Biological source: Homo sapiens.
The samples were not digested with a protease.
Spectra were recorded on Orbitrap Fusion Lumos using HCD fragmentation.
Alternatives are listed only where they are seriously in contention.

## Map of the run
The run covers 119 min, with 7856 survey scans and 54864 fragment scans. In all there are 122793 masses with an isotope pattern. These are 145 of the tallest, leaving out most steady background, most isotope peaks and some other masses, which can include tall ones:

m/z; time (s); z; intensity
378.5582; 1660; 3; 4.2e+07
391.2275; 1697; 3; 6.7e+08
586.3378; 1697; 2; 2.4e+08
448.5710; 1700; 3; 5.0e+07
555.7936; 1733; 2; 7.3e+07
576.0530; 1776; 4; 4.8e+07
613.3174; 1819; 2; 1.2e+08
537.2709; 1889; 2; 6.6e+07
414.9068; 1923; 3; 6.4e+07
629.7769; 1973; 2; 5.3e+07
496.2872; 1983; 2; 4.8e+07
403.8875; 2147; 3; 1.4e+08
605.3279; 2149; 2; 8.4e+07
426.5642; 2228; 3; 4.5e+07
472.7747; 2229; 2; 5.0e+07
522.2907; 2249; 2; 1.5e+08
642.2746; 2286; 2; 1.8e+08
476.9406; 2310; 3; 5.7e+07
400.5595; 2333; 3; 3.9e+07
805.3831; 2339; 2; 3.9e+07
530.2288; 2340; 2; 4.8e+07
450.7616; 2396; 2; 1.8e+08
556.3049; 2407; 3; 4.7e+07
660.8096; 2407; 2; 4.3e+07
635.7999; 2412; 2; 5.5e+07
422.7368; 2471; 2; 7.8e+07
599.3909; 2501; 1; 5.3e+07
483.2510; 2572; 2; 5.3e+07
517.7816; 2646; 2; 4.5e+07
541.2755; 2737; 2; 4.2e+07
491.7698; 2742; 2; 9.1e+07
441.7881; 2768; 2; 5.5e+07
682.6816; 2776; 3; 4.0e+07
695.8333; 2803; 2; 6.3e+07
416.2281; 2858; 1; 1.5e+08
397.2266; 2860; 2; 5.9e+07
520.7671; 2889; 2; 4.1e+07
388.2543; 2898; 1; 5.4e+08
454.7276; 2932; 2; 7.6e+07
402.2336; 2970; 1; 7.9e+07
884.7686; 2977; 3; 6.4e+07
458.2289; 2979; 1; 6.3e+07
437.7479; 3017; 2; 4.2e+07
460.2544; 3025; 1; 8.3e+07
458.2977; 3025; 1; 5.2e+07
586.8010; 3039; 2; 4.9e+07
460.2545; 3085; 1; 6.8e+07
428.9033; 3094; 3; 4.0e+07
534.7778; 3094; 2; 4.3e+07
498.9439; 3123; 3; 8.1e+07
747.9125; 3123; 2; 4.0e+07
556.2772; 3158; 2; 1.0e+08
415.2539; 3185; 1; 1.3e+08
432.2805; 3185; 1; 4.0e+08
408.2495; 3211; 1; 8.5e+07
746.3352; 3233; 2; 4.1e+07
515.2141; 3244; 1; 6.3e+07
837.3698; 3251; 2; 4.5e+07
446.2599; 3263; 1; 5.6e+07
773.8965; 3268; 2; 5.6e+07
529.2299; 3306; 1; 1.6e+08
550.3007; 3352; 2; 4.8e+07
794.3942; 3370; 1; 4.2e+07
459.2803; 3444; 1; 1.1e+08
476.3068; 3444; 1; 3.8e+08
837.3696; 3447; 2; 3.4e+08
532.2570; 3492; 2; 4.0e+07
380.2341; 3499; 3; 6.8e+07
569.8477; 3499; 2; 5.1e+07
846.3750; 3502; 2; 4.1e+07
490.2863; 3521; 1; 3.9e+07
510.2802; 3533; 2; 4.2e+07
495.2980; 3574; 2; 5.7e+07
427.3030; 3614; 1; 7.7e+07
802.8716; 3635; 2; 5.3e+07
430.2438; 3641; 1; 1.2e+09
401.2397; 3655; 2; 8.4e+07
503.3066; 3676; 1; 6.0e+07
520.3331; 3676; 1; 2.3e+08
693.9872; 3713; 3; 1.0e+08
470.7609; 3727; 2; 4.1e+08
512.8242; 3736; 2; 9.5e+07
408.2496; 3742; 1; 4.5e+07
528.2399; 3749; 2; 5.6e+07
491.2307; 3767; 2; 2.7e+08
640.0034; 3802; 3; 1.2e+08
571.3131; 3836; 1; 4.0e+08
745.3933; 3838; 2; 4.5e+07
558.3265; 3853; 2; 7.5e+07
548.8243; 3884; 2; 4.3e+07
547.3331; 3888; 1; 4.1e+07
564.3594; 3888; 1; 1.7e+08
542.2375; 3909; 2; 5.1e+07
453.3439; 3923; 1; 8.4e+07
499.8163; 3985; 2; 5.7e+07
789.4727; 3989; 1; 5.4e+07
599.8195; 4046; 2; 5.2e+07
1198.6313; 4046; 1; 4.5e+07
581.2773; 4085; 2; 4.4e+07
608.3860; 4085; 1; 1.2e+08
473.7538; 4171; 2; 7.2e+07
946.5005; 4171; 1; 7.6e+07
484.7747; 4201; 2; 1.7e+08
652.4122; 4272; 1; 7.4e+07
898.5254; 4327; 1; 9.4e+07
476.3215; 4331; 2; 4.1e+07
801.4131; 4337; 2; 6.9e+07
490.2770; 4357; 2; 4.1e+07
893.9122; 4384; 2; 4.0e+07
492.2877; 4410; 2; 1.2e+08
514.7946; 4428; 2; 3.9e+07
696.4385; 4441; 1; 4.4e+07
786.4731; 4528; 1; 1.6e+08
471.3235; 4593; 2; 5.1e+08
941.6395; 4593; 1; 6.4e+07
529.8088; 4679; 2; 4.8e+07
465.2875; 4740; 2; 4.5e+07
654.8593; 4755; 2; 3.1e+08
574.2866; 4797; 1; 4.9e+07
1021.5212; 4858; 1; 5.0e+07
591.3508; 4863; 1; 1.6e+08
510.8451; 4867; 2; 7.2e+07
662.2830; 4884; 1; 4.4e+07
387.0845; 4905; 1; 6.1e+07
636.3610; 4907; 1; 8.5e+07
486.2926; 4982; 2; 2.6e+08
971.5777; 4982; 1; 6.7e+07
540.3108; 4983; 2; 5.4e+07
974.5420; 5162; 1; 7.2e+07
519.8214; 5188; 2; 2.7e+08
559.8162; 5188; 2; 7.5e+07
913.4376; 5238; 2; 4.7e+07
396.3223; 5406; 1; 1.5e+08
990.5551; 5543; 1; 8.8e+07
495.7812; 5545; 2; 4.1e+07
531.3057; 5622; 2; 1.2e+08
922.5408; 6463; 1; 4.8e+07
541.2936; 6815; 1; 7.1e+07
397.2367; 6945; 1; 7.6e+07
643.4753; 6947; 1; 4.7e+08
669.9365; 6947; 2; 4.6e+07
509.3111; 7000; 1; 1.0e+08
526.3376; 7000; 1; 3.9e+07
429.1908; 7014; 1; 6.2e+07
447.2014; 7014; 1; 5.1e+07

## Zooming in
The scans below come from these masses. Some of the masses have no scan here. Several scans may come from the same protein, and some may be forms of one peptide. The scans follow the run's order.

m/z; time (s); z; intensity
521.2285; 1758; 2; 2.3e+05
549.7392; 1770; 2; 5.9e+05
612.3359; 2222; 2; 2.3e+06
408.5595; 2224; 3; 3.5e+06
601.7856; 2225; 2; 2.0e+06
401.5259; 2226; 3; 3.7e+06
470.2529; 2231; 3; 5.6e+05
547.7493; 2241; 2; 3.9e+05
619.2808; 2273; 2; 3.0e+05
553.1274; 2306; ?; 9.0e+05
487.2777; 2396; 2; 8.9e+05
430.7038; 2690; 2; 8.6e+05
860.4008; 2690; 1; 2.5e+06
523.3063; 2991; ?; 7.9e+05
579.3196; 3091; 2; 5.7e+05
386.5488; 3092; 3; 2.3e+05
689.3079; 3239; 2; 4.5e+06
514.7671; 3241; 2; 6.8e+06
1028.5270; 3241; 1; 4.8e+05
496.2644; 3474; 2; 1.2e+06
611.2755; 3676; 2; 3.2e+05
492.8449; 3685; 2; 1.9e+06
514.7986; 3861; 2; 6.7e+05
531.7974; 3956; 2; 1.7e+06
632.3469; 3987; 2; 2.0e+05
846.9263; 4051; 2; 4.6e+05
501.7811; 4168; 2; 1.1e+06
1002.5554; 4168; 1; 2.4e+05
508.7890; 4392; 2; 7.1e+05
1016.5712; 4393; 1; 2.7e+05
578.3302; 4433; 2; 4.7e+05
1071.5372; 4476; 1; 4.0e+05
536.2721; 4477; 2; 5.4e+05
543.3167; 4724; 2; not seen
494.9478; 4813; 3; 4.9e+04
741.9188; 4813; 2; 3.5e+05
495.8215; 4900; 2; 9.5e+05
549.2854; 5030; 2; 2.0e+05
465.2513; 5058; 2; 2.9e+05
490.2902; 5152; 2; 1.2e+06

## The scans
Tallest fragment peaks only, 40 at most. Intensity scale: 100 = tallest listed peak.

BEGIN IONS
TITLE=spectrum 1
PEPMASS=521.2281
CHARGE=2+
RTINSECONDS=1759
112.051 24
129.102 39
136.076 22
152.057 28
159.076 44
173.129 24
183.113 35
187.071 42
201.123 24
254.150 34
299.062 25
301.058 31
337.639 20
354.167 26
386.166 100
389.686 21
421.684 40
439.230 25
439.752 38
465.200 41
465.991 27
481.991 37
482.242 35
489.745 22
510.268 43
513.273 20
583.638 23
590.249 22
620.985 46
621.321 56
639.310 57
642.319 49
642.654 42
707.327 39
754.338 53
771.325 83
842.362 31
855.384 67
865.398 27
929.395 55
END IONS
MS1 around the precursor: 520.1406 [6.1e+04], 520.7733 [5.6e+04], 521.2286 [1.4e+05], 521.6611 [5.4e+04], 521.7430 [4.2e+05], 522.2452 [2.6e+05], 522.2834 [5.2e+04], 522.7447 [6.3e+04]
Match: GETDEATRY - confident, 99%
Peak labels:
136.076 imm Y
159.076 a2
187.071 b2
421.684 b8-18(2+)
439.230 y3
510.268 y4
639.310 y5
754.338 y6
842.362 b8-18
855.384 y7

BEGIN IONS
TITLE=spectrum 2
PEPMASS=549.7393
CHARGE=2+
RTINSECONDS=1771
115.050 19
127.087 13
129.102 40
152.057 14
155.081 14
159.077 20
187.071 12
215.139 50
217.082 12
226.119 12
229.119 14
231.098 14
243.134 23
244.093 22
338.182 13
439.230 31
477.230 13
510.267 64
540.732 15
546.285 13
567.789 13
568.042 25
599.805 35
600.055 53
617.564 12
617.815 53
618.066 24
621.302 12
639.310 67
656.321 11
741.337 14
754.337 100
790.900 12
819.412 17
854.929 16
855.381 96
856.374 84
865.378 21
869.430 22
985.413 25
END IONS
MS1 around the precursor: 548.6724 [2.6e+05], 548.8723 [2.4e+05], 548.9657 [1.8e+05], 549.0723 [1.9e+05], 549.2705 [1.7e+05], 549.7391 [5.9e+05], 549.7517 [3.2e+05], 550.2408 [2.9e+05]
Against scan 1, this peptide measures about 57.02 Da heavier. The peaks in common include scan 1's y3, y4, y5, y6 and y7. Moved by the same mass: scan 1's b2 to 244.093 (b3 here).
Match: GGETDEATRY - confident, 99%
Peak labels:
115.050 b2
244.093 b3
338.182 y2
439.230 y3
510.267 y4
540.732 precursor-18(2+)
621.302 y5-18
639.310 y5
754.337 y6
855.381 y7

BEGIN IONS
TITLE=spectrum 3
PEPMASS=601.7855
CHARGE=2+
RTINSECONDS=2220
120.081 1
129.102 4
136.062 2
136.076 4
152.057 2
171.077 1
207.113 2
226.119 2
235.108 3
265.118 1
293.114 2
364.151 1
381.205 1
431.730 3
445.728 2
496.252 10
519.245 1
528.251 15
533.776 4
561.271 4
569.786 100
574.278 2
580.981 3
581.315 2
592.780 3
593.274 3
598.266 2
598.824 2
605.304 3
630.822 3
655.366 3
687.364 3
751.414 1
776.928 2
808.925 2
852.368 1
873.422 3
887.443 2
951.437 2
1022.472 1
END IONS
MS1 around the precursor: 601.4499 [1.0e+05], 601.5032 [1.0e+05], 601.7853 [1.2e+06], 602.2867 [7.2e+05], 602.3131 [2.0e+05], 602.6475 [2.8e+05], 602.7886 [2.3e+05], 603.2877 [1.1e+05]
Match: YAVRDREM(ox)F - confident, 99%
Peak labels:
120.081 imm F
136.076 imm Y
207.113 a2
235.108 b2
381.205 b6(2+)
445.728 b7(2+)
519.245 b8(2+)
569.786 precursor-64(2+)
592.780 precursor-18(2+)
593.274 precursor-17(2+)
598.266 y4
605.304 b5
852.368 y6-17
873.422 b7-17
951.437 y7-17
1022.472 y8-17

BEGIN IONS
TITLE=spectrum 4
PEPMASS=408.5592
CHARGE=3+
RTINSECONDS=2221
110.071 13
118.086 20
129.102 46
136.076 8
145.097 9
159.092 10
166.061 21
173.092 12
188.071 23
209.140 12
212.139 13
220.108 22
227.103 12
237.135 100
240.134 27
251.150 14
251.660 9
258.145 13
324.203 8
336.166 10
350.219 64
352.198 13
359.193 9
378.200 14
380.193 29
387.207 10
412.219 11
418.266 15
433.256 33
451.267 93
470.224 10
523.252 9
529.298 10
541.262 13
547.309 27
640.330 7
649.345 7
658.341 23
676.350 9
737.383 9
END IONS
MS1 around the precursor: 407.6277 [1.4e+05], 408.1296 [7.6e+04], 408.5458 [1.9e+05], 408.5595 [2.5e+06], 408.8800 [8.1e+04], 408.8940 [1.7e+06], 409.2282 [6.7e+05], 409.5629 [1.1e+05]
Match: VHLTPEEKTAV - confident, 99%
Peak labels:
110.071 imm H
118.086 y1
145.097 internal-TA-28
173.092 internal-TA
209.140 a2
227.103 internal-PE
237.135 b2
240.134 internal-EK-18
251.150 internal-HL
258.145 internal-EK
350.219 b3
352.198 internal-HLT
359.193 internal-EKT
378.200 y7-18(2+)
387.207 y7(2+)
418.266 y4
433.256 b4-18
451.267 b4
529.298 y5-18
547.309 y5
658.341 y6-18
676.350 y6

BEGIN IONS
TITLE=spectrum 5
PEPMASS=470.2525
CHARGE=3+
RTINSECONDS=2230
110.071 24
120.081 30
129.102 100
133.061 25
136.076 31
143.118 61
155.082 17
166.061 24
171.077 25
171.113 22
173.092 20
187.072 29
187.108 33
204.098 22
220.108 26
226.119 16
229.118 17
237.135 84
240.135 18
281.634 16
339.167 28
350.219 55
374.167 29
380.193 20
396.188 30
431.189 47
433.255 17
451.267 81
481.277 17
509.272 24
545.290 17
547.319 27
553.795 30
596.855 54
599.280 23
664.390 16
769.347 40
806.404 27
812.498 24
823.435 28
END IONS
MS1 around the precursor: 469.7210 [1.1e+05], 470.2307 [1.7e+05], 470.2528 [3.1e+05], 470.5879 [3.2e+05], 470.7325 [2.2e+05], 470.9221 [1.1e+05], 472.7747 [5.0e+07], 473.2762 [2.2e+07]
Against scan 4, this peptide measures about 185.08 Da heavier. Shared peaks include that scan's b2, b3 and b4.
Match: VHLTPEEKTAVNA - confident, 99%
Peak labels:
110.071 imm H
187.072 y2-17
204.098 y2
237.135 b2
350.219 b3
433.255 b4-18
451.267 b4
509.272 b9-18(2+)
553.795 b10(2+)
806.404 b7

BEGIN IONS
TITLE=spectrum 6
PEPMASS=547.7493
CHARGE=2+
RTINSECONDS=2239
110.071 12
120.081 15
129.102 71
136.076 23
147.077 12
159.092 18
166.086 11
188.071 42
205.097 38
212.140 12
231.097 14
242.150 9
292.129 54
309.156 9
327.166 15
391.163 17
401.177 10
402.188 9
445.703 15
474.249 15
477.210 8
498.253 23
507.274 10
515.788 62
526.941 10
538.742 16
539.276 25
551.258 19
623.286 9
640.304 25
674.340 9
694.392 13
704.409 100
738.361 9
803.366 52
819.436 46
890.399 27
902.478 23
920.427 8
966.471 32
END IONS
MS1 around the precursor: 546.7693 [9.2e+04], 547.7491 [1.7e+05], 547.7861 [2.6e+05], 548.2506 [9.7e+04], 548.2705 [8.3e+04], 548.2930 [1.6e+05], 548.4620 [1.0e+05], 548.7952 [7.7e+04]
Match: SSEKHAYSW - confident, 99%
Peak labels:
110.071 imm H
136.076 imm Y
147.077 a2
159.092 imm W
205.097 y1
292.129 y2
402.188 b7(2+)
445.703 b8(2+)
538.742 precursor-18(2+)
551.258 b5-18
640.304 b6
803.366 b7
890.399 b8
920.427 y7

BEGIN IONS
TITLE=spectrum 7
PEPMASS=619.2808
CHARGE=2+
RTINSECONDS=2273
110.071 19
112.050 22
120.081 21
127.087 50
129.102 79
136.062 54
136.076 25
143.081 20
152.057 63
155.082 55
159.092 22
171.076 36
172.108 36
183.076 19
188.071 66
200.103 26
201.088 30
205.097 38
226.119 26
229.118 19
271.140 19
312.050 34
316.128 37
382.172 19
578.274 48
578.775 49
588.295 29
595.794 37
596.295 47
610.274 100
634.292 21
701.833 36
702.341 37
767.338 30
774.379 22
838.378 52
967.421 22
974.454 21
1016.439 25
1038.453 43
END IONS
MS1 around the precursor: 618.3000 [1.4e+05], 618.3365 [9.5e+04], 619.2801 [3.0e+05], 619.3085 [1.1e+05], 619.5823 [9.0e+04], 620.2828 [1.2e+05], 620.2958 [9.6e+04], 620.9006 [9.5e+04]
Match: QAAEAM(ox)KGTEW - confident, 99%
Peak labels:
159.092 imm W
172.108 a2
183.076 b2-17
200.103 b2
205.097 y1
271.140 b3
316.128 y2-18
382.172 b4-18
610.274 precursor-18(2+)
767.338 y6
774.379 y7-64
838.378 y7
967.421 y8
974.454 y9-64
1016.439 b10-17
1038.453 y9

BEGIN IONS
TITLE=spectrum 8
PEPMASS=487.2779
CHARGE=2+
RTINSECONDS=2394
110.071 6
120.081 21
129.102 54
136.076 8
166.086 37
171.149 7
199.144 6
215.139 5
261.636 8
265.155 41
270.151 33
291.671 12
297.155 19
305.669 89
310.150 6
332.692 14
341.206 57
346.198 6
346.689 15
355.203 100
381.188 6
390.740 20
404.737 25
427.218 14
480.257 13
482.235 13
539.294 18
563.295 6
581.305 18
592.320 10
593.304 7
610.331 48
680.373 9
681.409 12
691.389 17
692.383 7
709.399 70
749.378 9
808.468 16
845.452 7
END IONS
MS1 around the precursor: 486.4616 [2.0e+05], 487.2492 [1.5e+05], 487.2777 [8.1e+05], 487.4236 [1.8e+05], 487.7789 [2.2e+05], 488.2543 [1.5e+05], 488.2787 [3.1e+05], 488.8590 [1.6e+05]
Match: KTATHAVVF - confident, 99%
Peak labels:
110.071 imm H
120.081 imm F
166.086 y1
171.149 internal-VV-28
199.144 internal-VV
261.636 b5-17(2+)
265.155 y2
270.151 b5(2+)
297.155 b6-17(2+)
305.669 b6(2+)
310.150 internal-ATH
346.198 b7-18(2+)
346.689 b7-17(2+)
355.203 b7(2+)
381.188 internal-ATHA
404.737 b8(2+)
539.294 b5
592.320 b6-18
593.304 b6-17
610.331 b6
681.409 a7
691.389 b7-18
709.399 b7
808.468 b8
845.452 y8

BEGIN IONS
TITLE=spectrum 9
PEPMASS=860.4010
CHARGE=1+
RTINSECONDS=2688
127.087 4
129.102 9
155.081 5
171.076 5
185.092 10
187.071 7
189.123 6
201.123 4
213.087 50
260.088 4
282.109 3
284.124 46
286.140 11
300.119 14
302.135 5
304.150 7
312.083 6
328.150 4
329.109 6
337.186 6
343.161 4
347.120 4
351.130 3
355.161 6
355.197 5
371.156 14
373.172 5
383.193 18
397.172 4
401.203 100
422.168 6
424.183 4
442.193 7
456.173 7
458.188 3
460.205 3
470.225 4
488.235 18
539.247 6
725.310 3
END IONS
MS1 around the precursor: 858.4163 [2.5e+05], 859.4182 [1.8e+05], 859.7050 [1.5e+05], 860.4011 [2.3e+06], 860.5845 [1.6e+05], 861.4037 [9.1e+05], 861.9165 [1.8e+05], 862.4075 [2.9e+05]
Match: GDLSSPDAV - fairly confident, 95%
Peak labels:
185.092 internal-SP
187.071 internal-DA
189.123 y2
201.123 internal-LS
213.087 internal-PD
282.109 internal-SPD-18
284.124 internal-PDA
286.140 b3
300.119 internal-SPD
304.150 y3
355.161 b4-18
371.156 internal-SPDA
373.172 b4
383.193 y4-18
401.203 y4
442.193 b5-18
460.205 b5
470.225 y5-18
488.235 y5
539.247 b6-18
725.310 b8-18

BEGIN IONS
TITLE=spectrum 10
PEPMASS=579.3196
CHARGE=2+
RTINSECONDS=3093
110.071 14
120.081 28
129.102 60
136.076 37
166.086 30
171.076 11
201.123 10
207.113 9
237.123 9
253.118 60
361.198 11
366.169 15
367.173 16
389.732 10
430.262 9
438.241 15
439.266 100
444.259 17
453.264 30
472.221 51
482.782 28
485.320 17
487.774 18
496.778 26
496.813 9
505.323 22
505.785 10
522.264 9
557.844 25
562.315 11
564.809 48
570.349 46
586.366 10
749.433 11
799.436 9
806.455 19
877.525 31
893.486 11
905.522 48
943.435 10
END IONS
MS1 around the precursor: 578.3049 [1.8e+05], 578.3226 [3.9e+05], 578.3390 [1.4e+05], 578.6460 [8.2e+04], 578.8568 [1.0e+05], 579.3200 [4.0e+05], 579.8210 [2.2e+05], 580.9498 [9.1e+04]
Match: RSLKTYGVSF - confident, 99%
Peak labels:
120.081 imm F
136.076 imm Y
166.086 y1
253.118 y2
444.259 b8-18(2+)
453.264 b8(2+)
485.320 b4
487.774 b9-18(2+)
496.778 b9(2+)
586.366 b5
749.433 b6
806.455 b7
877.525 a8
905.522 b8

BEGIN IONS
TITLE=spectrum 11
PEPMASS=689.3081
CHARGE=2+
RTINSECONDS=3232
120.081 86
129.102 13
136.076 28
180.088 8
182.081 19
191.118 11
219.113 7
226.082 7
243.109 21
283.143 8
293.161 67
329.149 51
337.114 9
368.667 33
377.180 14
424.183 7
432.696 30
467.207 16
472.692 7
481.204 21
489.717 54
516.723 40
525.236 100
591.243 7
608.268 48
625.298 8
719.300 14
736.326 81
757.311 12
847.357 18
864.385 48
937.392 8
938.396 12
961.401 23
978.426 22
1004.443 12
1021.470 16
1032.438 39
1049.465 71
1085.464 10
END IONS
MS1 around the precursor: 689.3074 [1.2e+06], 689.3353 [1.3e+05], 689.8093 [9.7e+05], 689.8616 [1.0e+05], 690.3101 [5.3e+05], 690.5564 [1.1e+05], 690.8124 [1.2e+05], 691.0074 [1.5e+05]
Match: not identified

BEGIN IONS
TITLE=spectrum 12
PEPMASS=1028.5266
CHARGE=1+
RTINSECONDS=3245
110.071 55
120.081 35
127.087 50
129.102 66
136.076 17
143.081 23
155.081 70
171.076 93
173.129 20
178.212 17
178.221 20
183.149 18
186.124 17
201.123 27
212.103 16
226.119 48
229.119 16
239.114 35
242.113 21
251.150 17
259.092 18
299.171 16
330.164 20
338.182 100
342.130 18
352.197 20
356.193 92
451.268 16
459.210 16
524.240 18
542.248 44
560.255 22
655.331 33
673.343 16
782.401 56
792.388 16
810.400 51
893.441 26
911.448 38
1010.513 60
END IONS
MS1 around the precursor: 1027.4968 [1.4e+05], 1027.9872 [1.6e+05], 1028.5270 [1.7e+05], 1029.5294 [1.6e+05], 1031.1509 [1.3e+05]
Match: SLEETLHTV - confident, 99%
Peak labels:
110.071 imm H
173.129 a2
201.123 b2
239.114 internal-HT
251.150 internal-LH
259.092 internal-EE
330.164 b3
338.182 y3-18
352.197 internal-TLH
356.193 y3
451.268 y4-18
459.210 b4
542.248 b5-18
560.255 b5
655.331 b6-18
673.343 b6
782.401 a7
792.388 b7-18
810.400 b7
893.441 b8-18
911.448 b8
1010.513 precursor-18

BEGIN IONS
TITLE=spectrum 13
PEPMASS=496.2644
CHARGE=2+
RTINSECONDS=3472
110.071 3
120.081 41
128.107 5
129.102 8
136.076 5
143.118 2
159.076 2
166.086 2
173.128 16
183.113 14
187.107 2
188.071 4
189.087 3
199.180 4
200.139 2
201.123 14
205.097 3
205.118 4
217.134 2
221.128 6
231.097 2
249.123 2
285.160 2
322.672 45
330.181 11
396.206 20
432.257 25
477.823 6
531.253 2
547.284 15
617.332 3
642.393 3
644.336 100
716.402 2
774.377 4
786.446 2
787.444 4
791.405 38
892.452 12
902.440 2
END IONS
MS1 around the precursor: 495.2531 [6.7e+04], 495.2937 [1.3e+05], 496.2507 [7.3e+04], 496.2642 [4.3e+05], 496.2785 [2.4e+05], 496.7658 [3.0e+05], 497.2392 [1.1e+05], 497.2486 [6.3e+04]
Match: VTFPDGRSL - confident, 99%
Peak labels:
120.081 imm F
173.128 a2
183.113 b2-18
201.123 b2
221.128 internal-TF-28
249.123 internal-TF
322.672 y6(2+)
330.181 b3-18
396.206 y7(2+)
432.257 y4
547.284 y5
644.336 y6
774.377 y7-17
791.405 y7
892.452 y8

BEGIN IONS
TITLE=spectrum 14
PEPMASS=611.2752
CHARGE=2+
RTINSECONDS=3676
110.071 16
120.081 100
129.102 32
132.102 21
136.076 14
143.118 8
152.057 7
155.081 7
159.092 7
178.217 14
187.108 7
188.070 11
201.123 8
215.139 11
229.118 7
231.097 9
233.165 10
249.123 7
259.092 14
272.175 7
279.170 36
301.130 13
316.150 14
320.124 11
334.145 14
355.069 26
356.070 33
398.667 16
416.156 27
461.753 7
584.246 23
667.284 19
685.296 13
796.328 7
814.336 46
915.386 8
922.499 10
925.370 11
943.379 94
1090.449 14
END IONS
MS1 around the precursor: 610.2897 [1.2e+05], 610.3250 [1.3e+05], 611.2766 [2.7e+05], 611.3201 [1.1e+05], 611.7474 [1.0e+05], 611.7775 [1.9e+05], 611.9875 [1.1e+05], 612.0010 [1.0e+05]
Match: HYDPATEEFI - confident, 99%
Peak labels:
110.071 imm H
120.081 imm F
132.102 y1
136.076 imm Y
231.097 internal-TE
259.092 internal-EE
279.170 y2
301.130 b2
334.145 b6-18(2+)
398.667 b7-18(2+)
416.156 b3
584.246 b5
667.284 b6-18
685.296 b6
796.328 b7-18
814.336 b7
915.386 a8
925.370 b8-18
943.379 b8
1090.449 b9

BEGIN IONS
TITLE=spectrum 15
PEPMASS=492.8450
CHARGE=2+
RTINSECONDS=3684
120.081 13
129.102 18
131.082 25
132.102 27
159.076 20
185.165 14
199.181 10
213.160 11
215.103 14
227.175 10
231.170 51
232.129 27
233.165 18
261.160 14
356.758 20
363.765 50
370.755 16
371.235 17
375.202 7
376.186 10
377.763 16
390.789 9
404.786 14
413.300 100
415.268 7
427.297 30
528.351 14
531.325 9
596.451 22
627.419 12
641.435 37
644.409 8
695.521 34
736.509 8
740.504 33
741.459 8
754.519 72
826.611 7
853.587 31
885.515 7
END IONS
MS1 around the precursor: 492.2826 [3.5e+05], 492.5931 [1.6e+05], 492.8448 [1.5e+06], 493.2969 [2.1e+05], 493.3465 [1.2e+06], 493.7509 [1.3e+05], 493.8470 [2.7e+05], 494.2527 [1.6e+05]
Match: SAKKILIVI - confident, 98%
Peak labels:
131.082 a2
132.102 y1
159.076 b2
213.160 y2-18
231.170 y2
377.763 b7(2+)
415.268 b4
427.297 b8(2+)
528.351 b5
641.435 b6
736.509 b7-18
754.519 b7
826.611 y7
853.587 b8

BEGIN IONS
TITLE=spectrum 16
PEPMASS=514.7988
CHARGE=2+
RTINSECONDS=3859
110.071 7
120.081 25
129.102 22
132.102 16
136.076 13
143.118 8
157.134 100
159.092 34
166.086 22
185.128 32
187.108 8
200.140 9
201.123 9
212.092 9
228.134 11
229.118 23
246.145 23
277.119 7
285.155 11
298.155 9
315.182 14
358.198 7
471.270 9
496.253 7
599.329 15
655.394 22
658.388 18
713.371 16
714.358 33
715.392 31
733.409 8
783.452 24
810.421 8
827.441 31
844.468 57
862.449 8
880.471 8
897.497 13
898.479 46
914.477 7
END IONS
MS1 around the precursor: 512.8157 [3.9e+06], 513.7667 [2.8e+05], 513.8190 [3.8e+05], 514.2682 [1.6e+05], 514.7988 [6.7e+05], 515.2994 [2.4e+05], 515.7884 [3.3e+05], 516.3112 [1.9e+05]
Match: ALWKGVQNL - confident, 99%
Peak labels:
132.102 y1
157.134 a2
159.092 imm W
185.128 b2
228.134 y2-18
229.118 y2-17
246.145 y2
285.155 internal-GVQ
315.182 internal-WK
471.270 internal-WKGV
655.394 b6
658.388 y6
783.452 b7
827.441 y7-17
844.468 y7
880.471 b8-17
897.497 b8

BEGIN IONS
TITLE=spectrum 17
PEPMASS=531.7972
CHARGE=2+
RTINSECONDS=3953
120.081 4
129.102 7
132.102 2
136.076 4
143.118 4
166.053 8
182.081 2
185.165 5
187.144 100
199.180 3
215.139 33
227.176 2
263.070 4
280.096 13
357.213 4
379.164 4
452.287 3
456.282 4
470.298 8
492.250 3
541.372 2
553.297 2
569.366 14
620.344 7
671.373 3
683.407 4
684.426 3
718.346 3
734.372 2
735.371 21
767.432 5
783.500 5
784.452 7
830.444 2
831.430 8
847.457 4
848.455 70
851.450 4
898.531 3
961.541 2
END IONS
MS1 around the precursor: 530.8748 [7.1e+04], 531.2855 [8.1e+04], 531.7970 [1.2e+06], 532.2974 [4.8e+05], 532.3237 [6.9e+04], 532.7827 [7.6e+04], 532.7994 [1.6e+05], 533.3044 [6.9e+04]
Match: TLLDKLVNM(ox) - confident, 99%
Peak labels:
166.053 y1
187.144 a2
199.180 internal-LL-28
215.139 b2
227.176 internal-LL
263.070 y2-17
280.096 y2
357.213 internal-LDK
379.164 y3
456.282 internal-DKLV
470.298 internal-LLDK
492.250 y4
620.344 y5
671.373 y6-64
684.426 b6
718.346 y6-17
735.371 y6
783.500 b7
784.452 y7-64
830.444 y7-18
831.430 y7-17
848.455 y7
961.541 y8

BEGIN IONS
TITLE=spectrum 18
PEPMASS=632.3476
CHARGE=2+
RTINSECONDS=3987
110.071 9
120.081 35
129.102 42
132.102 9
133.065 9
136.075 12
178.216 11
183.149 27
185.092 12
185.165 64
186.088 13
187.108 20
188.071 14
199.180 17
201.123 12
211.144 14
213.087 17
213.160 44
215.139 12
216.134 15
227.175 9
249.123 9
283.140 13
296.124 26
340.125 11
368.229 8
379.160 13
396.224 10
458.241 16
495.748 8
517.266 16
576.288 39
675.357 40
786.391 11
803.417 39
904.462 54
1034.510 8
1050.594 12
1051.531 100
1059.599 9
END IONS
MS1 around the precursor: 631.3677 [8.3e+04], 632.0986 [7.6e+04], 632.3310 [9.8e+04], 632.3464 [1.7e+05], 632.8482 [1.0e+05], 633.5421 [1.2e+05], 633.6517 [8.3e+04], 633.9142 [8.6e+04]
Match: VIFTQVSRQW - confident, 99%
Peak labels:
120.081 imm F
185.165 a2
187.108 internal-VS
213.160 b2
249.123 internal-FT
517.266 y8-18(2+)
576.288 y4
675.357 y5
786.391 y6-17
803.417 y6
904.462 y7
1034.510 y8-17
1051.531 y8
1059.599 b9

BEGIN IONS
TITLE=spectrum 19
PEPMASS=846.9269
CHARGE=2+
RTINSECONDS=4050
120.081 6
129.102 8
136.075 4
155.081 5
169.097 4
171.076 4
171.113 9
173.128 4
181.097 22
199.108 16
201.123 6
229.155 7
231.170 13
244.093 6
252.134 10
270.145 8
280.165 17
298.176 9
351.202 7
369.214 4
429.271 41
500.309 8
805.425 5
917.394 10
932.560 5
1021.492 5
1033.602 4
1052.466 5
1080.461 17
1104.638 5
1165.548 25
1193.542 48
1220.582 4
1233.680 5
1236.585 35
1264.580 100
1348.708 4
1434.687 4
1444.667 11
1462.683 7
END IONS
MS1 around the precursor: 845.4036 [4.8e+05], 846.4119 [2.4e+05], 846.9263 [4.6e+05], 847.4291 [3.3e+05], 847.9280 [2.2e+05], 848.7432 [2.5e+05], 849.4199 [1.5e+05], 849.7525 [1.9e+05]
Compared with scan 2, this peptide measures about 594.38 Da heavier. The peaks in common include scan 2's b3. Shifted by that mass: that scan's y2 to 932.560 (y8 here), y3 to 1033.602 (y9 here), y4 to 1104.638 (y10 here), y5 to 1233.680 (y11 here), y6 to 1348.708 (y12 here).
Match: GGETDEATRYIAPTVL - confident, 99%
Peak labels:
136.075 imm Y
169.097 internal-AP
171.113 internal-PT-28
173.128 internal-TV-28
181.097 internal-PT-18
199.108 internal-PT
201.123 internal-TV
231.170 y2
244.093 b3
252.134 internal-APT-18
270.145 internal-APT
280.165 internal-PTV-18
298.176 internal-PTV
369.214 internal-APTV
429.271 y4
500.309 y5
917.394 b9
932.560 y8
1033.602 y9
1052.466 a10
1080.461 b10
1104.638 y10
1165.548 a11
1193.542 b11
1233.680 y11
1236.585 a12
1264.580 b12
1348.708 y12
1434.687 a14
1444.667 b14-18
1462.683 b14

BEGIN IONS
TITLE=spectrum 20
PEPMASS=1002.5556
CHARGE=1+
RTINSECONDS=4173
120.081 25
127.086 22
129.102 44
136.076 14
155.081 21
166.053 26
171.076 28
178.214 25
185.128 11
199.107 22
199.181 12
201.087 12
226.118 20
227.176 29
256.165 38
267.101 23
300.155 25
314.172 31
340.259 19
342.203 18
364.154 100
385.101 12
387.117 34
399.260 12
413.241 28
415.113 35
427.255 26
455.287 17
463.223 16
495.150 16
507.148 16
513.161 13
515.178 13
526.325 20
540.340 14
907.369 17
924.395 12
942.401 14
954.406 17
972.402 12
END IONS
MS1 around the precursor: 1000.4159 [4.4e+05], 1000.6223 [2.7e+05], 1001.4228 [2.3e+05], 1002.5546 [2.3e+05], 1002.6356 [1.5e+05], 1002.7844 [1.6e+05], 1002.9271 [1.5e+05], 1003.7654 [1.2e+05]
Match: ILLAEVPTM(ox) - confident, 99%
Peak labels:
166.053 y1
199.181 a2
227.176 b2
267.101 y2
300.155 y3-64
314.172 internal-LAE
340.259 b3
364.154 y3
413.241 internal-LAEV
427.255 internal-LLAE
463.223 y4
540.340 b5

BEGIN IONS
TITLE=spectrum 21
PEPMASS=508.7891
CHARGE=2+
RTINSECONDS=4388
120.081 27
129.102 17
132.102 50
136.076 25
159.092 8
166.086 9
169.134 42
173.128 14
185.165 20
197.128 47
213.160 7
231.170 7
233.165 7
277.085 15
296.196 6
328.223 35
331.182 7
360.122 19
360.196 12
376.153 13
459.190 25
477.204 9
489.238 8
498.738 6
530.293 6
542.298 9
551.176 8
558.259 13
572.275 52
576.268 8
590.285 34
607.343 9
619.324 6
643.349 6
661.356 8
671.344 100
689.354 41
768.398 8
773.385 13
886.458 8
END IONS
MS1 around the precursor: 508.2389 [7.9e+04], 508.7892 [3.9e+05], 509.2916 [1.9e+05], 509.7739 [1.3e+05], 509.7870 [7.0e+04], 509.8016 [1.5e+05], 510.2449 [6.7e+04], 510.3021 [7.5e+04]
Match: IVM(ox)ETVPVL - confident, 98%
Peak labels:
132.102 y1
169.134 internal-VP-28
185.165 a2
197.128 internal-VP
213.160 b2
231.170 y2
277.085 internal-M(ox)E
296.196 b3-64
328.223 y3
360.196 b3
376.153 internal-VM(ox)E
477.204 internal-VM(ox)ET
489.238 b4
572.275 b5-18
590.285 b5
661.356 a6
671.344 b6-18
689.354 b6
768.398 b7-18

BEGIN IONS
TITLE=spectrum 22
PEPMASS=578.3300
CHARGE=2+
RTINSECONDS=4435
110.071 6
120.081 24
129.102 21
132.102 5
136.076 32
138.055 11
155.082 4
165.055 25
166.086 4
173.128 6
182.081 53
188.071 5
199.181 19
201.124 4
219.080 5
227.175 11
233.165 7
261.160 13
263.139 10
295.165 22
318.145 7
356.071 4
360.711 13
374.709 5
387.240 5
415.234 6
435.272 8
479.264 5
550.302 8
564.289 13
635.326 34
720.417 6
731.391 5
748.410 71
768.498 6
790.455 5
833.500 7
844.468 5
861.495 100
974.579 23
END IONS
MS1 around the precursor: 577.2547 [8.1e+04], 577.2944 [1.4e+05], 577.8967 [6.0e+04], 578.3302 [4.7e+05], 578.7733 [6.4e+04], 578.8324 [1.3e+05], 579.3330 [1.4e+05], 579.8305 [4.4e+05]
Match: AGNAIHAILLY - confident, 99%
Peak labels:
110.071 imm H
136.076 imm Y
182.081 y1
199.181 internal-IL-28
227.175 internal-IL
295.165 y2
374.709 b8(2+)
435.272 internal-IHAI
564.289 b6
635.326 b7
720.417 a8
731.391 b8-17
748.410 b8
833.500 a9
844.468 b9-17
861.495 b9
974.579 b10

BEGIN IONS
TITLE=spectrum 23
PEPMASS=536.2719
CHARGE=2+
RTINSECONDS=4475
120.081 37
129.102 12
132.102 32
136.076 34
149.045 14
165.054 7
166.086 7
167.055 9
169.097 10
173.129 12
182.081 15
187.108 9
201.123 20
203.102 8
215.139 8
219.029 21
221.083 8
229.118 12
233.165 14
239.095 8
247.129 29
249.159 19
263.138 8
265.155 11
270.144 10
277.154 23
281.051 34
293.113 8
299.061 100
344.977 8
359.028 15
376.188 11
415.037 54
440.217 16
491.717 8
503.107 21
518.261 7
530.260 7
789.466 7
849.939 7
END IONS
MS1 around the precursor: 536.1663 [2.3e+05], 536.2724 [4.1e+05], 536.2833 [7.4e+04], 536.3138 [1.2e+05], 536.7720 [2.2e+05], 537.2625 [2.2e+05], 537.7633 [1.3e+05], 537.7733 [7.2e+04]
Match: YLYVNTADL - confident, 99%
Peak labels:
132.102 y1
136.076 imm Y
229.118 y2-18
247.129 y2
249.159 a2
277.154 b2
440.217 b3

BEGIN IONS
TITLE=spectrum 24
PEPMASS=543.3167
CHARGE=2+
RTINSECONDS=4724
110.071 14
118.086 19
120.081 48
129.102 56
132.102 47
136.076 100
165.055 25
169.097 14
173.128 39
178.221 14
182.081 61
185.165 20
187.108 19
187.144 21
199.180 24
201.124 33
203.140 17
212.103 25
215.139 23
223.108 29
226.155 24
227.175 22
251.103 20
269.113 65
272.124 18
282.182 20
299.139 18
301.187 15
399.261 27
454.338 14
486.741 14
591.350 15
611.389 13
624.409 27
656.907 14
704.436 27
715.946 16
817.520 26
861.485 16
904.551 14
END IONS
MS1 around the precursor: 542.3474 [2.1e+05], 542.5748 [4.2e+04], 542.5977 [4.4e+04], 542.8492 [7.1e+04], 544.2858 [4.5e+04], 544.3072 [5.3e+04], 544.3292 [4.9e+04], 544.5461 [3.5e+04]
Match: YSLKVLLSY - confident, 99%
Peak labels:
136.076 imm Y
182.081 y1
223.108 a2
251.103 b2
269.113 y2
454.338 internal-LKVL
591.350 b5
704.436 b6
817.520 b7
904.551 b8

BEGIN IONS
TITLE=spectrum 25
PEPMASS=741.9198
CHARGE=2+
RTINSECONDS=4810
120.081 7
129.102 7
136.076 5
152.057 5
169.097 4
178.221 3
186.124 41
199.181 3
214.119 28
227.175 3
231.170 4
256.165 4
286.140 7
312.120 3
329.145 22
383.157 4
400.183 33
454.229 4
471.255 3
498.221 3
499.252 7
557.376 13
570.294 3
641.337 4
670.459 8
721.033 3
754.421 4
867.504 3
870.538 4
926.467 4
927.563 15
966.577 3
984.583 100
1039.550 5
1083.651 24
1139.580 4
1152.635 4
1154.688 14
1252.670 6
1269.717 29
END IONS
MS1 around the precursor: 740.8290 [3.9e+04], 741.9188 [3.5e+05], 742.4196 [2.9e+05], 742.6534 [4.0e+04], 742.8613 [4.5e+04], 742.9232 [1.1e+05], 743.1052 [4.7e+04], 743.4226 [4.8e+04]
Match: NVDAVGGEALGRLLV - confident, 99%
Peak labels:
186.124 a2
199.181 internal-LL-28
214.119 b2
227.175 internal-LL
231.170 y2
286.140 internal-VDA
312.120 b3-17
329.145 b3
383.157 b4-17
400.183 b4
471.255 a5
499.252 b5
557.376 y5
570.294 b12(2+)
670.459 y6
870.538 y8
927.563 y9
966.577 y10-18
984.583 y10
1083.651 y11
1139.580 b12
1154.688 y12
1252.670 b13
1269.717 y13

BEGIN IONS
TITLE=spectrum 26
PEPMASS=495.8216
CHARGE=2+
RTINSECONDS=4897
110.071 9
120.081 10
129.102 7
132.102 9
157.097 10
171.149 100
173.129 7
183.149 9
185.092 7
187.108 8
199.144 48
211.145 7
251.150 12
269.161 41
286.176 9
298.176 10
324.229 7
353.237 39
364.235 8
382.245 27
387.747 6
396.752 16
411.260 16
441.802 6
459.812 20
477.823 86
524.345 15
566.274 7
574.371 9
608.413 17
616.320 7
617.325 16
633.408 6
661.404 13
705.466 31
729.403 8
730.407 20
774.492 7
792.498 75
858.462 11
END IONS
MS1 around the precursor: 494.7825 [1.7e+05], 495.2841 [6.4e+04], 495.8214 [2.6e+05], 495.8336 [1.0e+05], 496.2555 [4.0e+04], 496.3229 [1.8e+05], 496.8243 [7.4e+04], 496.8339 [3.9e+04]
Match: VVSPIILHL - confident, 99%
Peak labels:
110.071 imm H
132.102 y1
157.097 internal-SP-28
171.149 a2
183.149 internal-PI-28
185.092 internal-SP
187.108 internal-VS
199.144 b2
211.145 internal-PI
251.150 y2-18
269.161 y2
286.176 b3
298.176 internal-SPI
324.229 internal-PII
353.237 y6(2+)
364.235 y3-18
382.245 y3
387.747 y7-18(2+)
396.752 y7(2+)
411.260 internal-SPII
574.371 internal-PIILH
608.413 y5
705.466 y6
774.492 y7-18
792.498 y7

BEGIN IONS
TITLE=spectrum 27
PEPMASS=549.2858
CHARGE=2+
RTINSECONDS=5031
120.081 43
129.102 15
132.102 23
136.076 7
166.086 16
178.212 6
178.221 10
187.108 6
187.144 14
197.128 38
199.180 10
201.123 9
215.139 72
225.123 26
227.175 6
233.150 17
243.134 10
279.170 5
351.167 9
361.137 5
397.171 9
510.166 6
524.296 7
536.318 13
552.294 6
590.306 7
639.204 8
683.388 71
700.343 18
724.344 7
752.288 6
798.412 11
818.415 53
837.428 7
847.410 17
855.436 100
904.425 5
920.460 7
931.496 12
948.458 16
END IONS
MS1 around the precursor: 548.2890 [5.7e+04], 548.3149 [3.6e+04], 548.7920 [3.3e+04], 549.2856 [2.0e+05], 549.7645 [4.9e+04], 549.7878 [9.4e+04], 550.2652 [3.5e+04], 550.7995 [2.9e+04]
Match: ELGDFRFTL - confident, 99%
Peak labels:
120.081 imm F
132.102 y1
215.139 a2
225.123 b2-18
233.150 y2
243.134 b2
351.167 b6-17(2+)
397.171 b4-18
536.318 y4
552.294 internal-FRFT
683.388 y5
700.343 b6-18
798.412 y6
837.428 y7-18
847.410 b7-18
855.436 y7
948.458 b8-18

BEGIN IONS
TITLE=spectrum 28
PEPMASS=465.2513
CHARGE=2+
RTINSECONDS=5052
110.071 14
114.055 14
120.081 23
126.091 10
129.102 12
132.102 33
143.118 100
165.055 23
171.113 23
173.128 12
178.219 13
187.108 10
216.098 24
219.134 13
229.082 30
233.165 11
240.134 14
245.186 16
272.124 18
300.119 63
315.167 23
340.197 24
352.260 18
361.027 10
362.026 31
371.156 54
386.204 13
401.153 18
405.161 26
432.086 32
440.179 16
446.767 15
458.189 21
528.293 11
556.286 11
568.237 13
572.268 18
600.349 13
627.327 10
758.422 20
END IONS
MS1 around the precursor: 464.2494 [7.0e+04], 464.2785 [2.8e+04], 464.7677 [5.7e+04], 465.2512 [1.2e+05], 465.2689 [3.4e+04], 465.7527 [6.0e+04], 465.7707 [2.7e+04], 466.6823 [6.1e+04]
Match: (ac)-ADAASQVLL - confident, 99%
Peak labels:
114.055 b1
132.102 y1
229.082 b2
245.186 y2
272.124 a3
300.119 b3
315.167 internal-SQV
371.156 b4
386.204 internal-ASQV
440.179 b5-18
458.189 b5
568.237 b6-18

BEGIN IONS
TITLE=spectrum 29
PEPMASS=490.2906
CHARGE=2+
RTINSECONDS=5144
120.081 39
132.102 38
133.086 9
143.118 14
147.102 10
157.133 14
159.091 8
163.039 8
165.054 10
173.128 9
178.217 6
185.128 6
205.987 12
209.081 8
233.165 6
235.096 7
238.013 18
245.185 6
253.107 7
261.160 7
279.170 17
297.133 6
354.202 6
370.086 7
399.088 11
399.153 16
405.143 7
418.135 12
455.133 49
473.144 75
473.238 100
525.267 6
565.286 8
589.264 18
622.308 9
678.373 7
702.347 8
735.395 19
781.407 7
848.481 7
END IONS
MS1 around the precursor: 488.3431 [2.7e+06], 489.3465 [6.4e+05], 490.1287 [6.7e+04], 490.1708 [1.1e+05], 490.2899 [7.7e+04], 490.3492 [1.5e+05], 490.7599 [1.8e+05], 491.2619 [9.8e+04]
Match: ALGHWLGLL - confident, 99%
Peak labels:
132.102 y1
157.133 a2
159.091 imm W
185.128 b2
245.185 y2
565.286 b5
678.373 b6
735.395 b7
848.481 b8

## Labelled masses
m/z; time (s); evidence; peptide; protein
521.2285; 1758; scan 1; GETDEATRY; ALDH3A2
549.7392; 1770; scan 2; GGETDEATRY; ALDH3A2
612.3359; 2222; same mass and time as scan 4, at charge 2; VHLTPEEKTAV; HBD (or a close relative)
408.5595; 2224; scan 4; VHLTPEEKTAV; HBD (or a close relative)
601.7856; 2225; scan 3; YAVRDREM(ox)F; NDUFC2 (or a close relative)
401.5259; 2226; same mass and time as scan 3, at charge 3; YAVRDREM(ox)F; NDUFC2 (or a close relative)
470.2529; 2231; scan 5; VHLTPEEKTAVNA; HBD (or a close relative)
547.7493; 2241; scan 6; SSEKHAYSW; NUP133
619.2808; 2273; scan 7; QAAEAM(ox)KGTEW; TLN1 (or a close relative)
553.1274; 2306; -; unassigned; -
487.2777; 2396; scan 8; KTATHAVVF; ACOX3
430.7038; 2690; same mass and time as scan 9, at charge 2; GDLSSPDAV; HBD (or a close relative)
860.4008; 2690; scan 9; GDLSSPDAV; HBD (or a close relative)
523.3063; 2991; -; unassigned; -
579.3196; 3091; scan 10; RSLKTYGVSF; TLN1
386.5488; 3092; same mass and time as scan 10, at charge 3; RSLKTYGVSF; TLN1
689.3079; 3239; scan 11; unassigned; -
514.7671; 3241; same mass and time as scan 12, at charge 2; SLEETLHTV; CAVIN2
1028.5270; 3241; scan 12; SLEETLHTV; CAVIN2
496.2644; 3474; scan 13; VTFPDGRSL; CYP4A11 (or a close relative)
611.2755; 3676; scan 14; HYDPATEEFI; ACOX3
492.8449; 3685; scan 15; SAKKILIVI; ITGAD
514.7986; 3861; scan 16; ALWKGVQNL; ITGAD
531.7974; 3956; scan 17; TLLDKLVNM(ox); CAVIN2
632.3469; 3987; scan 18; VIFTQVSRQW; ITGAD (or a close relative)
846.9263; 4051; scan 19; GGETDEATRYIAPTVL; ALDH3A2
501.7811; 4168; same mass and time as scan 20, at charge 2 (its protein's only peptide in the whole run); ILLAEVPTM(ox); POLR1C (rests on one peptide)
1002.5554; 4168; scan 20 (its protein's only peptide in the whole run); ILLAEVPTM(ox); POLR1C (rests on one peptide)
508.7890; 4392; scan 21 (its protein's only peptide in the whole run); IVM(ox)ETVPVL; IKBKG (rests on one peptide)
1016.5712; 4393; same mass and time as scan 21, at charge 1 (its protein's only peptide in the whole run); IVM(ox)ETVPVL; IKBKG (rests on one peptide)
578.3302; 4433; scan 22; AGNAIHAILLY; CPT1A
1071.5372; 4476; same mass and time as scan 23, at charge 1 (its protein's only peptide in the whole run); YLYVNTADL; AFAP1L1 (rests on one peptide)
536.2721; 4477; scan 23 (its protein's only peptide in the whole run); YLYVNTADL; AFAP1L1 (rests on one peptide)
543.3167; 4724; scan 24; YSLKVLLSY; CPT1A
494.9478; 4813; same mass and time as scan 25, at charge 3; NVDAVGGEALGRLLV; HBD (or a close relative)
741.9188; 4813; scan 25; NVDAVGGEALGRLLV; HBD (or a close relative)
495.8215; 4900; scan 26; VVSPIILHL; ITGAD
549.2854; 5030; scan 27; ELGDFRFTL; MOGS
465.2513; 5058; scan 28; (ac)-ADAASQVLL; MTCH2
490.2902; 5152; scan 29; ALGHWLGLL; MOGS

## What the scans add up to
- Scans 1, 2 and 19: 3 peptides of Aldehyde dehydrogenase family 3 member A2 (ALDH3A2, P51648). These scans cover residues 303-318 of its 485 residues.
- Scans 4, 5, 9 and 25: 4 peptides of Hemoglobin subunit delta (HBD, P02042). These scans cover residues 2-14, 20-34 and 47-55 of its 147 residues.
- Scans 7 and 10: 2 peptides of Talin-1 (TLN1, Q9Y490). These scans cover residues 303-312 and 2285-2295 of its 2541 residues. 1 of the peptides could also come from a close relative.
- Scans 8 and 14: 2 peptides of Peroxisomal acyl-coenzyme A oxidase 3 (ACOX3, O15254). These scans cover residues 175-184 and 202-210 of its 700 residues.
- Scans 12 and 17: 2 peptides of Caveolae-associated protein 2 (CAVIN2, O95810). These scans cover residues 60-68 and 192-200 of its 425 residues.
- Scans 15, 16, 18 and 26: 4 peptides of Integrin alpha-D (ITGAD, Q13349). These scans cover residues 248-256, 411-419, 433-442 and 723-731 of its 1161 residues. 1 of the peptides could also come from a close relative.
- Scans 22 and 24: 2 peptides of Carnitine O-palmitoyltransferase 1, liver isoform (CPT1A, P50416). These scans cover residues 124-132 and 272-282 of its 773 residues.
- Scans 27 and 29: 2 peptides of Mannosyl-oligosaccharide glucosidase (MOGS, Q13724). These scans cover residues 236-244 and 470-478 of its 837 residues.